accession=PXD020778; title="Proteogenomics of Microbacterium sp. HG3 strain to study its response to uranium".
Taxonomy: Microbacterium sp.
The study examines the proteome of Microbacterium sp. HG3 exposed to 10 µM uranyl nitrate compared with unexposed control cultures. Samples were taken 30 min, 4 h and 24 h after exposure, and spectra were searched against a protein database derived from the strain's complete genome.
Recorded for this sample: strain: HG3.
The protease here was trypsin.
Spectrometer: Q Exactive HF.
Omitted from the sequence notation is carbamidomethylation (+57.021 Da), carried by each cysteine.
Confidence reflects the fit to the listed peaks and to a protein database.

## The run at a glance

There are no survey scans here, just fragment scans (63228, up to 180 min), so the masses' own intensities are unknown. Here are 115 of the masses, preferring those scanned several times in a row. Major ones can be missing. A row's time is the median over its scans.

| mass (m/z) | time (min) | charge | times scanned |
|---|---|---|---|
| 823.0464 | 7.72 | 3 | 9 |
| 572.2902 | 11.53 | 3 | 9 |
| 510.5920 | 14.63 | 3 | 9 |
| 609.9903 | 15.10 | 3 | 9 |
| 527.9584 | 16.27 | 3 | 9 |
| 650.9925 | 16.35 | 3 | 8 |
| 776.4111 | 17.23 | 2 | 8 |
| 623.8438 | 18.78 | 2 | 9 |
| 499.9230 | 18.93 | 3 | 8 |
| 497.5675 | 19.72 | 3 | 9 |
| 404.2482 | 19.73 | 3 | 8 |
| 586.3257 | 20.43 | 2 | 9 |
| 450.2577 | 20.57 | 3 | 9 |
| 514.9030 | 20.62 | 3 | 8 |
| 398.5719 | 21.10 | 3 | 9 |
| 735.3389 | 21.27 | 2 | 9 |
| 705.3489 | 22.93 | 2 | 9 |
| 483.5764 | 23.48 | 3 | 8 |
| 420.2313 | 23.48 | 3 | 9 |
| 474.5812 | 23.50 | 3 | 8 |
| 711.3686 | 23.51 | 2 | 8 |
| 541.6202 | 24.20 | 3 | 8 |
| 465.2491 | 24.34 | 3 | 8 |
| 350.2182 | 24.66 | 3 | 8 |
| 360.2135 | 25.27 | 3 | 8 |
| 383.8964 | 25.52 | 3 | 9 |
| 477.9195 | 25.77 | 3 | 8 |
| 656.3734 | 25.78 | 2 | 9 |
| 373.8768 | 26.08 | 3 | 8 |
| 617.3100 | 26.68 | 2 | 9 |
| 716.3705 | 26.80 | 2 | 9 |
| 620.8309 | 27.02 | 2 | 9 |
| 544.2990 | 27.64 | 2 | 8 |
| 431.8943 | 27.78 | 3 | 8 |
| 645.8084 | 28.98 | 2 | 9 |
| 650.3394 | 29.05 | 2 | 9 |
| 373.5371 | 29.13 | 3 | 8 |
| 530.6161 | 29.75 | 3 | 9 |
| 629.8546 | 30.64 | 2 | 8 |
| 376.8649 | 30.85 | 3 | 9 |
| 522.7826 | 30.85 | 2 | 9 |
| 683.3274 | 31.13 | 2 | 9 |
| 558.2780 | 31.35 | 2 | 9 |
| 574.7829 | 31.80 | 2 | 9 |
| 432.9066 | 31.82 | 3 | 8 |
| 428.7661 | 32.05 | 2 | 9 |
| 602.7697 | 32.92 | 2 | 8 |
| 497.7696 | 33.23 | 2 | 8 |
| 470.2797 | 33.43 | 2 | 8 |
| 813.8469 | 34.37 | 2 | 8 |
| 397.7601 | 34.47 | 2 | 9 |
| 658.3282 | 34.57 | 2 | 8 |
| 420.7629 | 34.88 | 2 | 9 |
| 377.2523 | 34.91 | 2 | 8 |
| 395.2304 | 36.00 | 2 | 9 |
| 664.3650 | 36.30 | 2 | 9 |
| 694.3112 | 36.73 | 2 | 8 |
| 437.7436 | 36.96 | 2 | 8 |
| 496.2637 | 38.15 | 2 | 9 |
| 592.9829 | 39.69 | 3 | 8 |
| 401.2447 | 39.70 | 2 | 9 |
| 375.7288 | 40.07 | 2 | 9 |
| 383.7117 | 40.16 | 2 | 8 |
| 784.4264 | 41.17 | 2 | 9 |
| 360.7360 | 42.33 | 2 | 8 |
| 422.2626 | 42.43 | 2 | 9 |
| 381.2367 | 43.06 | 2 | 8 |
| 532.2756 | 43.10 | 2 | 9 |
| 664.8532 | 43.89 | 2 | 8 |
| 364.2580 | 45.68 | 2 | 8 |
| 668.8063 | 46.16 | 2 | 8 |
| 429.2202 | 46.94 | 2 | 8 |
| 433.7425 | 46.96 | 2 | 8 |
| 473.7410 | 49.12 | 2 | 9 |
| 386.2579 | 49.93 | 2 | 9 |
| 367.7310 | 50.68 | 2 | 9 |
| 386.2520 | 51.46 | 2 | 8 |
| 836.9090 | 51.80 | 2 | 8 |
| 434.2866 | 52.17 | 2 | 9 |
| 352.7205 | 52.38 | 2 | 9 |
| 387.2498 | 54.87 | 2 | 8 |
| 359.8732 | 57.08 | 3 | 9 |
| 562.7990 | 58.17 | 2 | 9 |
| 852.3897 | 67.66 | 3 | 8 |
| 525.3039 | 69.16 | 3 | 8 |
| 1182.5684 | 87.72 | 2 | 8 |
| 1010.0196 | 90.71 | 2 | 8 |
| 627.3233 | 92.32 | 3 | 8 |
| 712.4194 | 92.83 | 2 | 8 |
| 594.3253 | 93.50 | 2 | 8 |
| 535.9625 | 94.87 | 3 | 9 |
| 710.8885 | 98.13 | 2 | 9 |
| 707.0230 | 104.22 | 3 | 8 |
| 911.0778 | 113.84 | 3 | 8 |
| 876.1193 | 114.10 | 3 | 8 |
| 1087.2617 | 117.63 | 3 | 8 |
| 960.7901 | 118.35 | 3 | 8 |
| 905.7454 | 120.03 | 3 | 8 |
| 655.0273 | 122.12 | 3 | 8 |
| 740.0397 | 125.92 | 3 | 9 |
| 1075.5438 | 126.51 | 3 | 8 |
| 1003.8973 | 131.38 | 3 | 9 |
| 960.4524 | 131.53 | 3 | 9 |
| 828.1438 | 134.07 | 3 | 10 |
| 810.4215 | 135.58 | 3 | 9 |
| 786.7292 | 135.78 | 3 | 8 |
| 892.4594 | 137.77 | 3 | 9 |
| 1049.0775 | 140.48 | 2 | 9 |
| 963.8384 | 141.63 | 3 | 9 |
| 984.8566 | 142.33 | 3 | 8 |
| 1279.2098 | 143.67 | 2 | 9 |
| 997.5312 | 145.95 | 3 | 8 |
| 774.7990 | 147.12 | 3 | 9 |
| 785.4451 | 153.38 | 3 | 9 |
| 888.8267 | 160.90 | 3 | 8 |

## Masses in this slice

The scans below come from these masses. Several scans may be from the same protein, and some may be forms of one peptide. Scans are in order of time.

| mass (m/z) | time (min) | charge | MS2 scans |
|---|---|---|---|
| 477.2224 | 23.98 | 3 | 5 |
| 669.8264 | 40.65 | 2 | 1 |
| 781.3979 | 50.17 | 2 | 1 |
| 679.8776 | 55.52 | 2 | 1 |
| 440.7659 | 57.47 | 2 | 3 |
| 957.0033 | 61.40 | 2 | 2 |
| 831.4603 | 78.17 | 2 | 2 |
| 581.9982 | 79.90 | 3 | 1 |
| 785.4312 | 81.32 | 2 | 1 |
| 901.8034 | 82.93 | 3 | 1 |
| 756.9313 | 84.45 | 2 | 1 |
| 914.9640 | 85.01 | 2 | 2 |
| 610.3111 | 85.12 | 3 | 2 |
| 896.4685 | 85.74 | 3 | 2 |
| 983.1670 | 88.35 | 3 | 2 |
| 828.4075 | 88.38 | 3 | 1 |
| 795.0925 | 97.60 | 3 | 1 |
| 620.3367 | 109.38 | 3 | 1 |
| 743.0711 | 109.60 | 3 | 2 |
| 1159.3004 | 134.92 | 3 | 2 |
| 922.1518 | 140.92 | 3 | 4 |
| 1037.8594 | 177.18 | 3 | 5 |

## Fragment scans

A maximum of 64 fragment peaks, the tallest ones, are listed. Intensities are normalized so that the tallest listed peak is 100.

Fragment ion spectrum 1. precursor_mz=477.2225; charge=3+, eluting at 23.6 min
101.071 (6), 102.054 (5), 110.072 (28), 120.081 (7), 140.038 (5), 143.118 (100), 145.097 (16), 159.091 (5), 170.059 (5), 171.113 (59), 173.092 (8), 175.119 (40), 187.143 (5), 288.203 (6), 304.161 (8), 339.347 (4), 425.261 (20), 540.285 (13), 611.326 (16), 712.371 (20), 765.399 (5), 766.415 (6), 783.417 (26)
Fragment ions: nothing assigned
Candidates, best first: unknown

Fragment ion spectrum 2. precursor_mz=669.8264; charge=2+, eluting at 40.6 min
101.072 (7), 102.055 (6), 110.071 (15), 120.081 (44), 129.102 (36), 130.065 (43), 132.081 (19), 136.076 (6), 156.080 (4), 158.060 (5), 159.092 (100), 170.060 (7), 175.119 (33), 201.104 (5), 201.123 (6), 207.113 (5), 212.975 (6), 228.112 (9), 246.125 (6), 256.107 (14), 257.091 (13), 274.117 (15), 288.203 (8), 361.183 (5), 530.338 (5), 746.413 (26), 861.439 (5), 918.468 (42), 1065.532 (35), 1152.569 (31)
Fragment ions:
175.119  y1 +R
288.203  y2 +L
530.338  y4 +NK
746.413  y6 +SE
861.439  y7 +D
918.468  y8 +G
1065.532  y9 +F
1152.569  y10 +S
274.117  b2 +WS
256.107  b2-H2O
246.125  a2
102.055  E immonium
120.081  F immonium
159.092  W immonium
Candidates, best first:
- WSFGDSENKLR 99%
Source protein: NADP-specific glutamate dehydrogenase (gdhA, A0ACD4B3I3, Microbacterium maritypicum)

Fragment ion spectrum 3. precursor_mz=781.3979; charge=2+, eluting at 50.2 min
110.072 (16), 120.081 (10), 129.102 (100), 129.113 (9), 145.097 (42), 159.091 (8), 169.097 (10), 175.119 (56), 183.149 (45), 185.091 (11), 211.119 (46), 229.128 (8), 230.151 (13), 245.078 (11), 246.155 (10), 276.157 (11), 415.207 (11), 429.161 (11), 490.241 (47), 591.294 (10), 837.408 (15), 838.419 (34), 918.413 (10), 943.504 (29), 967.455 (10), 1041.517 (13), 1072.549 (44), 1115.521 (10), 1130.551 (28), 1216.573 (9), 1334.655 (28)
Fragment ions:
175.119  y1 +R
246.155  y2 +A
943.504  y8
1072.549  y9 +E
1334.655  y11 +FD
490.241  b4
918.413  b8
1130.551  b10 +IV
229.128  y2-NH3
415.207  y3-NH3
211.119  b2-NH3
245.078  int DE
120.081  F immonium
129.113  R immonium
159.091  W immonium
Candidates, best first:
- ARFDEANNIVWAR 99%
Source protein: Polyphosphate kinase (ppk, A0AAJ5V9S4, Microbacterium maritypicum)

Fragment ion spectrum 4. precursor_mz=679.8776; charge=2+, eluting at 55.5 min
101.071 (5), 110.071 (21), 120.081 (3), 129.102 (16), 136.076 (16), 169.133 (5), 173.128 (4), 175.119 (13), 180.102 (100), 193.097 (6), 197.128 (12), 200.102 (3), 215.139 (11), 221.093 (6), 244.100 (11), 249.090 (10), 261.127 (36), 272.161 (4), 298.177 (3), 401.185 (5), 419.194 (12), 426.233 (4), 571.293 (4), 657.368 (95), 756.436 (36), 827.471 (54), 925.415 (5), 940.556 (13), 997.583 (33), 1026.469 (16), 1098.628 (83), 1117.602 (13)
Fragment ions:
175.119  y1 +R
657.368  y6
756.436  y7 +V
827.471  y8 +A
940.556  y9 +L
997.583  y10 +G
1098.628  y11 +T
261.127  b2 +IM[+15.9949]
419.194  b4 +TG
197.128  b2-CH4SO
298.177  b3-CH4SO
401.185  b4-H2O
249.090  int M[+15.9949]T
272.161  int TGL
426.233  int PTNI
Candidates, best first:
- IM[+15.9949]TGLAVPTNIGR 99%
Source protein: Polyphosphate kinase (ppk, A0AAJ5V9S4, Microbacterium maritypicum)

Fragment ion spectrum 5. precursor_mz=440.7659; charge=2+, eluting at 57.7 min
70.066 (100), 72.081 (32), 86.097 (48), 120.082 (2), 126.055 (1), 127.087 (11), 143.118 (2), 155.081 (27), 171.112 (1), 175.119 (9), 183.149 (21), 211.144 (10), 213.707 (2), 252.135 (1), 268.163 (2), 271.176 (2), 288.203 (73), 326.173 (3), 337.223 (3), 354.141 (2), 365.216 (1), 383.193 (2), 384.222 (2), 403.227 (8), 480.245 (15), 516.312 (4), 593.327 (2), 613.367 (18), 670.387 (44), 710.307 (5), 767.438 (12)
Fragment ions:
175.119  y1 +R
288.203  y2 +L
403.227  y3 +D
516.312  y4 +L
613.367  y5 +P
670.387  y6 +G
767.438  y7 +P
384.222  y7++
211.144  b2 +LP
268.163  b3 +G
365.216  b4 +P
593.327  b6 +LD
271.176  y2-NH3
183.149  a2
337.223  a4
127.087  int PG-CO
155.081  int PG
252.135  int PGP
326.173  int PLD
383.193  int GPLD
480.245  int PGPLD
70.066  P immonium
86.097  L/I immonium
Candidates, best first:
- LPGPLDLR 99%
Source protein: Polyphosphate kinase (ppk, A0AAJ5V9S4, Microbacterium maritypicum)

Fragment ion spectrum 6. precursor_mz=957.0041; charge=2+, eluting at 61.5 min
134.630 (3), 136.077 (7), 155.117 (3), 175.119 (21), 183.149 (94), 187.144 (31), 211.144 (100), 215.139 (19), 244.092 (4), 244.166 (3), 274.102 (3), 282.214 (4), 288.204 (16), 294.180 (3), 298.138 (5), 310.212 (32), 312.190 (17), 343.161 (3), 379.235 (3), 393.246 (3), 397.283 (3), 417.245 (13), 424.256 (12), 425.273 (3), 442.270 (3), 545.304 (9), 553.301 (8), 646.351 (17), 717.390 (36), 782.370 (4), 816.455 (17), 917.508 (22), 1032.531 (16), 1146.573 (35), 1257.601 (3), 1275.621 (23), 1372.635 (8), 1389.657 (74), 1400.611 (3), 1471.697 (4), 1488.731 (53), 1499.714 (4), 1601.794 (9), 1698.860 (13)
Fragment ions:
175.119  y1 +R
288.204  y2 +I
417.245  y3 +E
545.304  y4 +Q
646.351  y5 +T
717.390  y6 +A
816.455  y7 +V
917.508  y8 +T
1032.531  y9 +D
1146.573  y10 +N
1275.621  y11 +E
1389.657  y12 +N
1488.731  y13 +V
1601.794  y14 +I
1698.860  y15 +P
215.139  b2 +TL
312.190  b3 +P
425.273  b4 +I
1257.601  y11-H2O
1372.635  y12-NH3
1471.697  y13-NH3
294.180  b3-H2O
187.144  a2
397.283  a4
183.149  int LP-CO
211.144  int LP
244.092  int NE
310.212  int PIV
343.161  int VNE
424.256  int PIVN
553.301  int PIVNE
Candidates, best first:
- TLPIVNENDTVATQEIR 99%
Source protein: Glutamate 5-kinase (proB, A0ACD4BA98, Microbacterium maritypicum)

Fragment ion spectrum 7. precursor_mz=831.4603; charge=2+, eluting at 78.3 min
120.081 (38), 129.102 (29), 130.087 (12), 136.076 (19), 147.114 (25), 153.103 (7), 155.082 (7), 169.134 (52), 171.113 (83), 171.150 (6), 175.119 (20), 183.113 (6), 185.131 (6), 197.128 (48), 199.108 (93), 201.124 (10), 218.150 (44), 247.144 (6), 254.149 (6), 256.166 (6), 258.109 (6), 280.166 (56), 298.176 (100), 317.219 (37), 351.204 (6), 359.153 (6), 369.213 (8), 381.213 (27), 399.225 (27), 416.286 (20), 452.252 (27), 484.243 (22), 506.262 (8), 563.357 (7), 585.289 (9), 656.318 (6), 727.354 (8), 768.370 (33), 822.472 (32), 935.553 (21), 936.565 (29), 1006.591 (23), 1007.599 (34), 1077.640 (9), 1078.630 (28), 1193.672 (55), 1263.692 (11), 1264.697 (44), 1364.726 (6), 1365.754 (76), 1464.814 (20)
Fragment ions:
147.114  y1 +K
218.150  y2 +A
317.219  y3 +V
416.286  y4 +V
563.357  y5 +F
822.472  y8 +STA
935.553  y9 +L
1006.591  y10 +A
1077.640  y11 +A
1263.692  y13 +AD
1364.726  y14 +T
199.108  b2 +TP
298.176  b3 +V
399.225  b4 +T
585.289  b6 +AD
656.318  b7 +A
727.354  b8 +A
129.102  y1-H2O
130.087  y1-NH3
201.124  y2-NH3
280.166  b3-H2O
381.213  b4-H2O
452.252  b5-H2O
171.113  a2
169.134  int PV-CO
197.128  int PV
247.144  int FV
256.166  int AAL
258.109  int ADA
359.153  int TADA
369.213  int PVTA
484.243  int PVTAD
120.081  F immonium
Candidates, best first:
- TPVTADAALSTAFVVAK 99%

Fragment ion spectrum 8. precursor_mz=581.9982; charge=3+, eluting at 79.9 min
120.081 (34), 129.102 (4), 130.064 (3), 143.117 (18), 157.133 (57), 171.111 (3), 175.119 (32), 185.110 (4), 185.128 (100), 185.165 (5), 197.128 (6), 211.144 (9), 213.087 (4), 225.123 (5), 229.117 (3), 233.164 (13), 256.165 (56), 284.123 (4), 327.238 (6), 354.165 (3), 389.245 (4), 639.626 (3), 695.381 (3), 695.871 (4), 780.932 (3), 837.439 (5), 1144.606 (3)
Fragment ions:
175.119  y1 +R
389.245  y3 +TL
837.439  y7
695.381  y12++
185.128  b2 +LA
256.165  b3 +A
157.133  a2
143.117  int AV-CO
171.111  int AV
197.128  int VP
213.087  int PD
229.117  int VE
284.123  int PDA
Candidates, best first:
- LAAVPDALRGYVETLR 90%

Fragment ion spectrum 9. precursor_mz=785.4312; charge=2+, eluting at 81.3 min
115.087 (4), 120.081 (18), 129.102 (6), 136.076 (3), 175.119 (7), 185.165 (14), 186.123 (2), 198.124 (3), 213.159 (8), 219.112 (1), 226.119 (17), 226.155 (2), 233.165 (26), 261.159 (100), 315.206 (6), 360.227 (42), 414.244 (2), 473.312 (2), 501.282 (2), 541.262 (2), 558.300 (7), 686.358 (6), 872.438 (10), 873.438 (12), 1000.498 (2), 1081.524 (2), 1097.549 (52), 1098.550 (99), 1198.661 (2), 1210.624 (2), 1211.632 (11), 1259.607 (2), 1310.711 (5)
Fragment ions:
175.119  y1 +R
414.244  y4 +PAA
501.282  y5 +S
558.300  y6 +G
686.358  y7 +Q
872.438  y8 +W
1000.498  y9 +Q
1097.549  y10 +P
1210.624  y11 +I
261.159  b2 +FL
360.227  b3 +V
473.312  b4 +I
233.165  a2
185.165  int LV-CO
198.124  int PQ-CO
213.159  int LV
226.119  int PQ
120.081  F immonium
Candidates, best first:
- FLVIPQWQGSPAAR 99%

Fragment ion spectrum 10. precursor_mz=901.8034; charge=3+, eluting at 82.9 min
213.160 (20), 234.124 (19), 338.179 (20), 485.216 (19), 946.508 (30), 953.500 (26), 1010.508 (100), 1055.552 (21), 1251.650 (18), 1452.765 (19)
Fragment ions:
338.179  y2 +YR
485.216  y3 +M[+15.9949]
1010.508  y8
1251.650  y11 +AAV
953.500  b9
1452.765  b14
946.508  y8-CH4SO
Candidates, best first:
- LDARPTDLATQQAAAAVGQNILM[+15.9949]YR 60%
- another sequence or form 40%
Source protein: Glutamate 5-kinase (proB, A0ACD4BA98, Microbacterium maritypicum), if the peptide is right

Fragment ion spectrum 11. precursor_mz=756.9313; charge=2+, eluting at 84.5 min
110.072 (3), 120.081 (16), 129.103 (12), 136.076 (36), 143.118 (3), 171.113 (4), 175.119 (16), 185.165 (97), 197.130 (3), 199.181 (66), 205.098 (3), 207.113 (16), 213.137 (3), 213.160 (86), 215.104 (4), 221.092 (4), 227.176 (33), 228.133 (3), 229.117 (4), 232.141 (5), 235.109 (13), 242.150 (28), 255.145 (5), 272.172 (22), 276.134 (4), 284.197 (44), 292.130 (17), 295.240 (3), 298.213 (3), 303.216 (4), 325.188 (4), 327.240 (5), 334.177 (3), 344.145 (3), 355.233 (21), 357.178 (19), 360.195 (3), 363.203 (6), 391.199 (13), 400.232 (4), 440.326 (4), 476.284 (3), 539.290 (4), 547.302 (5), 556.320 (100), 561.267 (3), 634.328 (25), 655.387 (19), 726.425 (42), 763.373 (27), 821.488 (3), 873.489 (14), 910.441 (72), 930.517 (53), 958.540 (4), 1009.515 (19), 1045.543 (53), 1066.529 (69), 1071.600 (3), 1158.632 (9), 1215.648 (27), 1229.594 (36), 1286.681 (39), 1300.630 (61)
Fragment ions:
175.119  y1 +R
232.141  y2 +G
360.195  y3 +Q
556.320  y5 +PV
655.387  y6 +V
726.425  y7 +A
873.489  y8 +F
930.517  y9 +G
1045.543  y10 +D
1158.632  y11 +L
1215.648  y12 +G
1286.681  y13 +A
227.176  b2 +LI
298.213  b3 +A
355.233  b4 +G
539.290  y5-NH3
199.181  a2
327.240  a4
242.150  int IAG
276.134  int GFA
325.188  int PVQ
357.178  int AGLD
120.081  F immonium
Candidates, best first:
- LIAGLDGFAVPVQGR 99%

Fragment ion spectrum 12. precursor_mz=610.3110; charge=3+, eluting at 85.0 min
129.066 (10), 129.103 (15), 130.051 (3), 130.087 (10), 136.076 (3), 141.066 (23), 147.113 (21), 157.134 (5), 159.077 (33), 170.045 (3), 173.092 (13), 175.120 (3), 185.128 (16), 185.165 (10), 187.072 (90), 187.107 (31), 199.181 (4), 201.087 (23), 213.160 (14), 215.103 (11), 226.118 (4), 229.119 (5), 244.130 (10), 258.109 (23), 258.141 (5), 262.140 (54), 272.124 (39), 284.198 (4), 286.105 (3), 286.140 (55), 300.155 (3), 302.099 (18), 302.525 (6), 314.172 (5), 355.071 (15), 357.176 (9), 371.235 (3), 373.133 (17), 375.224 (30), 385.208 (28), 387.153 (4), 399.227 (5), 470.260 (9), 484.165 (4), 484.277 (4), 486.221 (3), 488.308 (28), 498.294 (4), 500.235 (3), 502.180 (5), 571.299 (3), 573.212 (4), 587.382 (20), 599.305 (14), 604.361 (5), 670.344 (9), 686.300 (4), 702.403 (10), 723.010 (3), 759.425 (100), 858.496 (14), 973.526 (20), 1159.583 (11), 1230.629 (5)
Fragment ions:
147.113  y1 +K
262.140  y2 +D
375.224  y3 +I
488.308  y4 +L
587.382  y5 +V
702.403  y6 +D
759.425  y7 +G
858.496  y8 +V
973.526  y9 +D
1159.583  y11 +GE
1230.629  y12 +A
187.072  b2 +GE
286.140  b3 +V
399.227  b4 +L
470.260  b5 +A
599.305  b6 +E
670.344  b7 +A
129.103  y1-H2O
130.087  y1-NH3
244.130  y2-H2O
571.299  y11-H2O++
159.077  a2
258.141  a3
129.066  int AG
157.134  int LA-CO
173.092  int AE-CO
185.128  int LA
185.165  int VL-CO
187.107  int DV-CO
201.087  int AE
213.160  int VL
215.103  int DV
229.119  int EV
258.109  int EAG
272.124  int AEA
284.198  int VLA
302.099  int GED
314.172  int LAE
385.208  int LAEA
387.153  int EAGE
Candidates, best first:
- GEVLAEAGEDVGDVLIDK 99%

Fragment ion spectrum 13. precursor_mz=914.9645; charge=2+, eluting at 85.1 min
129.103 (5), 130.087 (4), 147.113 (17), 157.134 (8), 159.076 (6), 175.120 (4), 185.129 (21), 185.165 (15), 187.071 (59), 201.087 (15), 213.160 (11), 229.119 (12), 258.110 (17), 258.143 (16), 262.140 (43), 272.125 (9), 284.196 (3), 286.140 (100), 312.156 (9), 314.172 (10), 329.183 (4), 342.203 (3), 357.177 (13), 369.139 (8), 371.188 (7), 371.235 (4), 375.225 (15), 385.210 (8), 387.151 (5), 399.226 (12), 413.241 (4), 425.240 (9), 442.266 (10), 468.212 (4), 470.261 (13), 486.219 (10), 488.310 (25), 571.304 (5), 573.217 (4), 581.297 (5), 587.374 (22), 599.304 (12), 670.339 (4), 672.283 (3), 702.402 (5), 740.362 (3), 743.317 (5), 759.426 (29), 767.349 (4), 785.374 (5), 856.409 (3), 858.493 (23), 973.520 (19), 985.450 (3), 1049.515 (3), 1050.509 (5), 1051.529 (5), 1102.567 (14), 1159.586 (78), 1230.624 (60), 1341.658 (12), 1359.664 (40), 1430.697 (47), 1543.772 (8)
The same neutral mass as scan 12, in a different charge state and at about the same time. Shared peaks include scan 12's y4, y5, y6, y7, y8, y9, y11 and y12.
Fragment ions:
147.113  y1 +K
262.140  y2 +D
375.225  y3 +I
488.310  y4 +L
587.374  y5 +V
702.402  y6 +D
759.426  y7 +G
858.493  y8 +V
973.520  y9 +D
1102.567  y10 +E
1159.586  y11 +G
1230.624  y12 +A
1359.664  y13 +E
1430.697  y14 +A
187.071  b2 +GE
286.140  b3 +V
399.226  b4 +L
470.261  b5 +A
599.304  b6 +E
670.339  b7 +A
856.409  b9 +GE
129.103  y1-H2O
130.087  y1-NH3
1341.658  y13-H2O
581.297  b6-H2O
159.076  a2
258.143  a3
442.266  a5
157.134  int LA-CO
185.129  int LA
185.165  int VL-CO
201.087  int AE
213.160  int VL
229.119  int EV
258.110  int EAG
272.125  int AEA
284.196  int VLA
314.172  int LAE
342.203  int EVL
385.210  int LAEA
387.151  int EAGE
413.241  int EVLA
Candidates, best first:
- GEVLAEAGEDVGDVLIDK 99%

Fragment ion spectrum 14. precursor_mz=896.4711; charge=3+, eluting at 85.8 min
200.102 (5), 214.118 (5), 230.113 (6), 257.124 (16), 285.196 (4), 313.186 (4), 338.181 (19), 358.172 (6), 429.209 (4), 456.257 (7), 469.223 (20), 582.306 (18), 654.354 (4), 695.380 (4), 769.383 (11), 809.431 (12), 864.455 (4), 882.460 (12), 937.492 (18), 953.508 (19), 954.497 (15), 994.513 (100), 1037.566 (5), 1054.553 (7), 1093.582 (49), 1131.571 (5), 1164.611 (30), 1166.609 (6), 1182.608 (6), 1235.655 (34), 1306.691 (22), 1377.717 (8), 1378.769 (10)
Fragment ions:
338.181  y2 +YR
469.223  y3 +M
582.306  y4 +L
809.431  y6 +NI
937.492  y7 +Q
994.513  y8 +G
1093.582  y9 +V
1164.611  y10 +A
1235.655  y11 +A
1306.691  y12 +A
1377.717  y13 +A
456.257  b4
654.354  b6 +PT
769.383  b7 +D
882.460  b8 +L
953.508  b9 +A
1054.553  b10 +T
1182.608  b11 +Q
864.455  b8-H2O
1166.609  b23-H2O++
200.102  int QA
214.118  int AAA
230.113  int TQ
257.124  int QQ
313.186  int AAAV
358.172  int TQQ
429.209  int ATQQ
Candidates, best first:
- LDARPTDLATQQAAAAVGQNILMYR 99%
Source protein: Glutamate 5-kinase (proB, A0ACD4BA98, Microbacterium maritypicum)

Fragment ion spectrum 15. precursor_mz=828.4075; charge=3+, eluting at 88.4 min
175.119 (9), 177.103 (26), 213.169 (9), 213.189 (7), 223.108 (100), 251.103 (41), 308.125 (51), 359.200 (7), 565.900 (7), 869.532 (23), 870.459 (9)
Fragment ions:
175.119  y1 +R
359.200  y3 +PS
869.532  y8
251.103  b2 +SY
308.125  b3 +G
223.108  a2
Candidates, best first:
- SYGFSELEEGETVADVLAARPSR 60%
- another sequence or form 40%

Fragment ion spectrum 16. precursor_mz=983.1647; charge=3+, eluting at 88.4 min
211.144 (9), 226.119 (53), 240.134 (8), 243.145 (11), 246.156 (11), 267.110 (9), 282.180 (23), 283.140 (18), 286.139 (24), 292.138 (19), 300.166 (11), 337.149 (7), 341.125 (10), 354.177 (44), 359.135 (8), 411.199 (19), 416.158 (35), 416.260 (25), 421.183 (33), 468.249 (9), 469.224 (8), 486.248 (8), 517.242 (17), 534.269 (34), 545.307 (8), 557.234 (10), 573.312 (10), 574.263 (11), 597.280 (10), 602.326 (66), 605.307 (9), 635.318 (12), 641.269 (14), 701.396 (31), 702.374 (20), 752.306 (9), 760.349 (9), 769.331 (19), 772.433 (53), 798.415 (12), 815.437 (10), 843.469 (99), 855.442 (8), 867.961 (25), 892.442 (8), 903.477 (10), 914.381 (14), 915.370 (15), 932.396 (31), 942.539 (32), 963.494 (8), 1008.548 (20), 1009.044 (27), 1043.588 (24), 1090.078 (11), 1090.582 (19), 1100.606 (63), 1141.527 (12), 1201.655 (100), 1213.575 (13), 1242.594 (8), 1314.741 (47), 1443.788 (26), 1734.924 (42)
Fragment ions:
246.156  y2 +AR
416.260  y4 +AV
545.307  y5 +E
602.326  y6 +G
701.396  y7 +V
772.433  y8 +A
843.469  y9 +A
942.539  y10 +V
1043.588  y11 +T
1100.606  y12 +G
1201.655  y13 +T
1314.741  y14 +I
1443.788  y15 +E
1734.924  y18 +PGH
867.961  y18++
903.477  y19++ +A
1008.548  y21++ +PL
1090.078  y22++ +Y
359.135  b3 +GDW
416.158  b4 +G
641.269  b6 +PQ
769.331  b7 +Q
932.396  b8 +Y
1213.575  b11 +PLA
341.125  b3-H2O
752.306  b7-NH3
914.381  b8-H2O
915.370  b8-NH3
211.144  int PL
226.119  int PQ
267.110  int HE
282.180  int PLA
283.140  int GPQ
286.139  int VGE
354.177  int PQQ
411.199  int GPQQ
421.183  int PGHE
469.224  int WGPQ
517.242  int PQQY
534.269  int PGHEI
573.312  int PLAPGH
635.318  int PGHEIT
1009.044  y21++ M+1
1090.582  y22++ M+1
Candidates, best first:
- GDWGPQQYPLAPGHEITGTVAAVGEAVAR 99%

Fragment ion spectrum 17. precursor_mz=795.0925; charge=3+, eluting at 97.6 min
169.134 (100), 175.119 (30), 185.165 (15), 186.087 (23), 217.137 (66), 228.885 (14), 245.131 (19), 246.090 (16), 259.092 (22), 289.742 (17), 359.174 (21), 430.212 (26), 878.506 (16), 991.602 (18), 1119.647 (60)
Fragment ions:
175.119  y1 +R
245.131  b2 +LM
359.174  b3 +N
430.212  b4 +A
217.137  a2
Candidates, best first:
- LMNAITALLEEIRDEKAPAER 45%
- LMNAITALLEELRDEKAPAER 15%
- another sequence or form 40%
The sequence fits with Ile and with Leu.
Source protein: Lysophospholipid acyltransferase family protein (PWF71_09120, A0AAJ5SGR9, Microbacterium maritypicum), if the peptide is right

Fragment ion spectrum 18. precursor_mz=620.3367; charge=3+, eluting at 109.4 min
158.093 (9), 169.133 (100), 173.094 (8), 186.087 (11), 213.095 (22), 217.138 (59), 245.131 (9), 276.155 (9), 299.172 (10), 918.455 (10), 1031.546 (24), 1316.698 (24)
Fragment ions:
276.155  y2 +EK
918.455  y7
1031.546  y8 +L
1316.698  y11 +TAL
245.131  b2 +LM
217.138  a2
158.093  int NA-CO
186.087  int NA
299.172  int NAI
Candidates, best first:
- LMNAITALLEEIRDEK 65%
- LMNAITALLEELRDEK 25%
The sequence fits with Ile and with Leu.
Source protein: Lysophospholipid acyltransferase family protein (PWF71_09120, A0AAJ5SGR9, Microbacterium maritypicum)

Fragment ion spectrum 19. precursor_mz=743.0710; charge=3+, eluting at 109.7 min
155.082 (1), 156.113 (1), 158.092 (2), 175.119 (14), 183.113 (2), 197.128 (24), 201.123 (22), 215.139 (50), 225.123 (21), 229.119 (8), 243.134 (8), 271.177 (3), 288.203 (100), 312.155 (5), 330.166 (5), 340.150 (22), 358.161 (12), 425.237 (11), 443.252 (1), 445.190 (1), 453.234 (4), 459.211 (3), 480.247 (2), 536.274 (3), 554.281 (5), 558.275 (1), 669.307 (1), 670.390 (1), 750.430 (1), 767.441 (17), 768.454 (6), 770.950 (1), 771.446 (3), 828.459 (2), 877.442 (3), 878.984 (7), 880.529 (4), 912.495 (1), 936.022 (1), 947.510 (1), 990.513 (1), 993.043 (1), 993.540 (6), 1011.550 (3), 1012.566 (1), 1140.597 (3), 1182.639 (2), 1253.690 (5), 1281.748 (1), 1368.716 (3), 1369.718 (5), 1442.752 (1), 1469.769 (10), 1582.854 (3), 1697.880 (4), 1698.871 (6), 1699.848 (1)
Compared with scan 5, the neutral mass is about 1346.67 Da heavier. Recurring here: scan 5's y1, y2, y6 and y7.
Fragment ions:
175.119  y1 +R
288.203  y2 +L
670.390  y6
767.441  y7 +P
880.529  y8 +L
770.950  y13++
828.459  y14++ +D
878.984  y15++ +T
993.043  y17++ +DI
243.134  b2 +EL
358.161  b3 +D
158.092  y1-NH3
271.177  y2-NH3
225.123  b2-H2O
340.150  b3-H2O
453.234  b4-H2O
554.281  b5-H2O
669.307  b6-H2O
1442.752  b12-H2O
215.139  a2
330.166  a3
155.082  int PG
201.123  int LD-CO
229.119  int LD
443.252  int LDIT
445.190  int DITD
459.211  int TDLE
480.247  int PGPLD
771.446  y13++ M+1
Candidates, best first:
- ELDITDLEVYRLPGPLDLR 99%
Source protein: Polyphosphate kinase (ppk, A0AAJ5V9S4, Microbacterium maritypicum)

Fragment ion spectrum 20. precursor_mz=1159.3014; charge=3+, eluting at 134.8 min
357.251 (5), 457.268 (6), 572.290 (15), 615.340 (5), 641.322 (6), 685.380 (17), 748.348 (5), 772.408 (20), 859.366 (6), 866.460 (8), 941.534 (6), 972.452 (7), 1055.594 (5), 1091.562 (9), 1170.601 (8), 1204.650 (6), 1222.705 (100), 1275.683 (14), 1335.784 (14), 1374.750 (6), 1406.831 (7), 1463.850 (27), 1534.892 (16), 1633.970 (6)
Fragment ions:
357.251  y3 +PLK
615.340  y5 +EE
941.534  y9
1222.705  y12 +PAL
1335.784  y13 +L
1406.831  y14 +A
1463.850  y15 +G
1534.892  y16 +A
1633.970  y17 +V
457.268  b4
572.290  b5 +D
685.380  b6 +L
772.408  b7 +S
Candidates, best first:
- LTELDLSPANYNGGGQIVVAGALPALAALAEEPLK 90%

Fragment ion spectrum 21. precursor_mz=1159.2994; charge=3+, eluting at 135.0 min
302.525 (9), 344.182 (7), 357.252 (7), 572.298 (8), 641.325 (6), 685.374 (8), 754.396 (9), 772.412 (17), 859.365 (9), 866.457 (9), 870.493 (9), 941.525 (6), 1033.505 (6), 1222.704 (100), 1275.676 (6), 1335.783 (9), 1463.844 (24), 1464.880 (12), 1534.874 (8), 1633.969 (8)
The same precursor as scan 20 and at about the same time. Recurring here: scan 20's b7, y3, y9, y12, y13, y15, y16 and y17.
Fragment ions:
357.252  y3 +PLK
870.493  y8
941.525  y9 +A
1222.704  y12 +PAL
1335.783  y13 +L
1463.844  y15 +GA
1534.874  y16 +A
1633.969  y17 +V
344.182  b3 +LTE
572.298  b5 +LD
685.374  b6 +L
772.412  b7 +S
754.396  b7-H2O
Candidates, best first:
- LTELDLSPANYNGGGQIVVAGALPALAALAEEPLK 90%

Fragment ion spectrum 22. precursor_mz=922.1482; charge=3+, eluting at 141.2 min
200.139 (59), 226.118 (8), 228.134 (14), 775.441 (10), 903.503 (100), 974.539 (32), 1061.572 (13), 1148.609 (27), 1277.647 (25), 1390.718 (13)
Fragment ions:
903.503  y8
974.539  y9 +A
1061.572  y10 +S
1148.609  y11 +S
1277.647  y12 +E
1390.718  y13 +L
228.134  b2 +QV
200.139  a2
226.118  int PQ
Candidates, best first:
- QVPTLEELYTSILESSAPQFATIAR 90%

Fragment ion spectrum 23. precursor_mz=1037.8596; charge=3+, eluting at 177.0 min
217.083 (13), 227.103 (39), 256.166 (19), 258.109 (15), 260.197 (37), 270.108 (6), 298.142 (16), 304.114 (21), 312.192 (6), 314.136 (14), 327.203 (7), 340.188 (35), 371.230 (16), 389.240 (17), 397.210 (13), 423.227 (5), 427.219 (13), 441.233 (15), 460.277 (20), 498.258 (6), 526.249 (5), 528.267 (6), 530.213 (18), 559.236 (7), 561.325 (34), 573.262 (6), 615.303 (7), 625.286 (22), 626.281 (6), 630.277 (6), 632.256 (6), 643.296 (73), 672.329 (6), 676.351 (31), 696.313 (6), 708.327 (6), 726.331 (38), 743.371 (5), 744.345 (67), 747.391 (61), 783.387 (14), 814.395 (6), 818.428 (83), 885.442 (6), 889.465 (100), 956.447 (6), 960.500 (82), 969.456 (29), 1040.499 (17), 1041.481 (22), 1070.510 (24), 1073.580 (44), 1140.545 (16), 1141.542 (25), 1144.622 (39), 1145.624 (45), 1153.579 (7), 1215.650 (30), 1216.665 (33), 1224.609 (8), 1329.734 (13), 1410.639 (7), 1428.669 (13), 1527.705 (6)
Fragment ions:
260.197  y2 +LK
389.240  y3 +E
460.277  y4 +A
561.325  y5 +T
676.351  y6 +D
747.391  y7 +A
818.428  y8 +A
889.465  y9 +A
960.500  y10 +A
1073.580  y11 +I
1144.622  y12 +A
1215.650  y13 +A
217.083  b2 +SE
304.114  b3 +S
530.213  b5 +PE
643.296  b6 +I
744.345  b7 +T
1041.481  b10 +PEA
1140.545  b11 +V
371.230  y3-H2O
625.286  b6-H2O
726.331  b7-H2O
615.303  a6
227.103  int PE
256.166  int ALA
258.109  int ADA
298.142  int PEA
312.192  int ITP
314.136  int ESP
327.203  int ALAA
340.188  int PEI
397.210  int PEAV
427.219  int SPEI
441.233  int PEIT
526.249  int PEAVE
1145.624  y12 M+1
Candidates, best first:
- SESPEITPEAVESAVADALAAIAAAADTAELK 99%

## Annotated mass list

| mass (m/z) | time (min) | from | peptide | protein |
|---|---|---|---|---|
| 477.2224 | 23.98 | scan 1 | not assigned | - |
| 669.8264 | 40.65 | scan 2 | WSFGDSENKLR | gdhA |
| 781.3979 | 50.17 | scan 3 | ARFDEANNIVWAR | ppk |
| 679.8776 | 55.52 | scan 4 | IM[+15.9949]TGLAVPTNIGR | ppk |
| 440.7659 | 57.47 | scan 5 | LPGPLDLR | ppk |
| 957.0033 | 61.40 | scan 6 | TLPIVNENDTVATQEIR | proB |
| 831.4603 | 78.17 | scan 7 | TPVTADAALSTAFVVAK | - |
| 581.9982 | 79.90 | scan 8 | LAAVPDALRGYVETLR | - |
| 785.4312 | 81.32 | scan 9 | FLVIPQWQGSPAAR | - |
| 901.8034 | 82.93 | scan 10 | LDARPTDLATQQAAAAVGQNILM[+15.9949]YR (uncertain) | proB, if the peptide is right |
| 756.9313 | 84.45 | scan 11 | LIAGLDGFAVPVQGR | - |
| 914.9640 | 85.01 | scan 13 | GEVLAEAGEDVGDVLIDK | - |
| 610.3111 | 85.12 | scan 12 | GEVLAEAGEDVGDVLIDK | - |
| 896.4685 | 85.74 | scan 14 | LDARPTDLATQQAAAAVGQNILMYR | proB |
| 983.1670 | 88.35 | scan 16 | GDWGPQQYPLAPGHEITGTVAAVGEAVAR | - |
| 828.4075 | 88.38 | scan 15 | SYGFSELEEGETVADVLAARPSR (uncertain) | - |
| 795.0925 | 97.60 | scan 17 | LMNAITALLEEIRDEKAPAER (only a guess) | Lysophospholipid acyltransferase family protein (A0AAJ5SGR9), if the peptide is right |
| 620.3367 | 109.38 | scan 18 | LMNAITALLEEIRDEK (I or L uncertain) | Lysophospholipid acyltransferase family protein (A0AAJ5SGR9) |
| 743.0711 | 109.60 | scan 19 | ELDITDLEVYRLPGPLDLR | ppk |
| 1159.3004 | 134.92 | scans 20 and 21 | LTELDLSPANYNGGGQIVVAGALPALAALAEEPLK | - |
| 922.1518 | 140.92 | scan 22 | QVPTLEELYTSILESSAPQFATIAR | - |
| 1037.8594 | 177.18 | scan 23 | SESPEITPEAVESAVADALAAIAAAADTAELK | - |

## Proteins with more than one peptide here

- Scans 3, 4, 5 and 19: 4 peptides of Polyphosphate kinase (ppk, A0AAJ5V9S4, Microbacterium maritypicum). These scans cover residues 88-100, 304-322 and 432-444 of its 721 residues.
- Scans 6 and 14: 2 peptides of Glutamate 5-kinase (proB, A0ACD4BA98, Microbacterium maritypicum). These scans cover residues 66-90 and 133-149 of its 261 residues. Scan 10 may belong here too.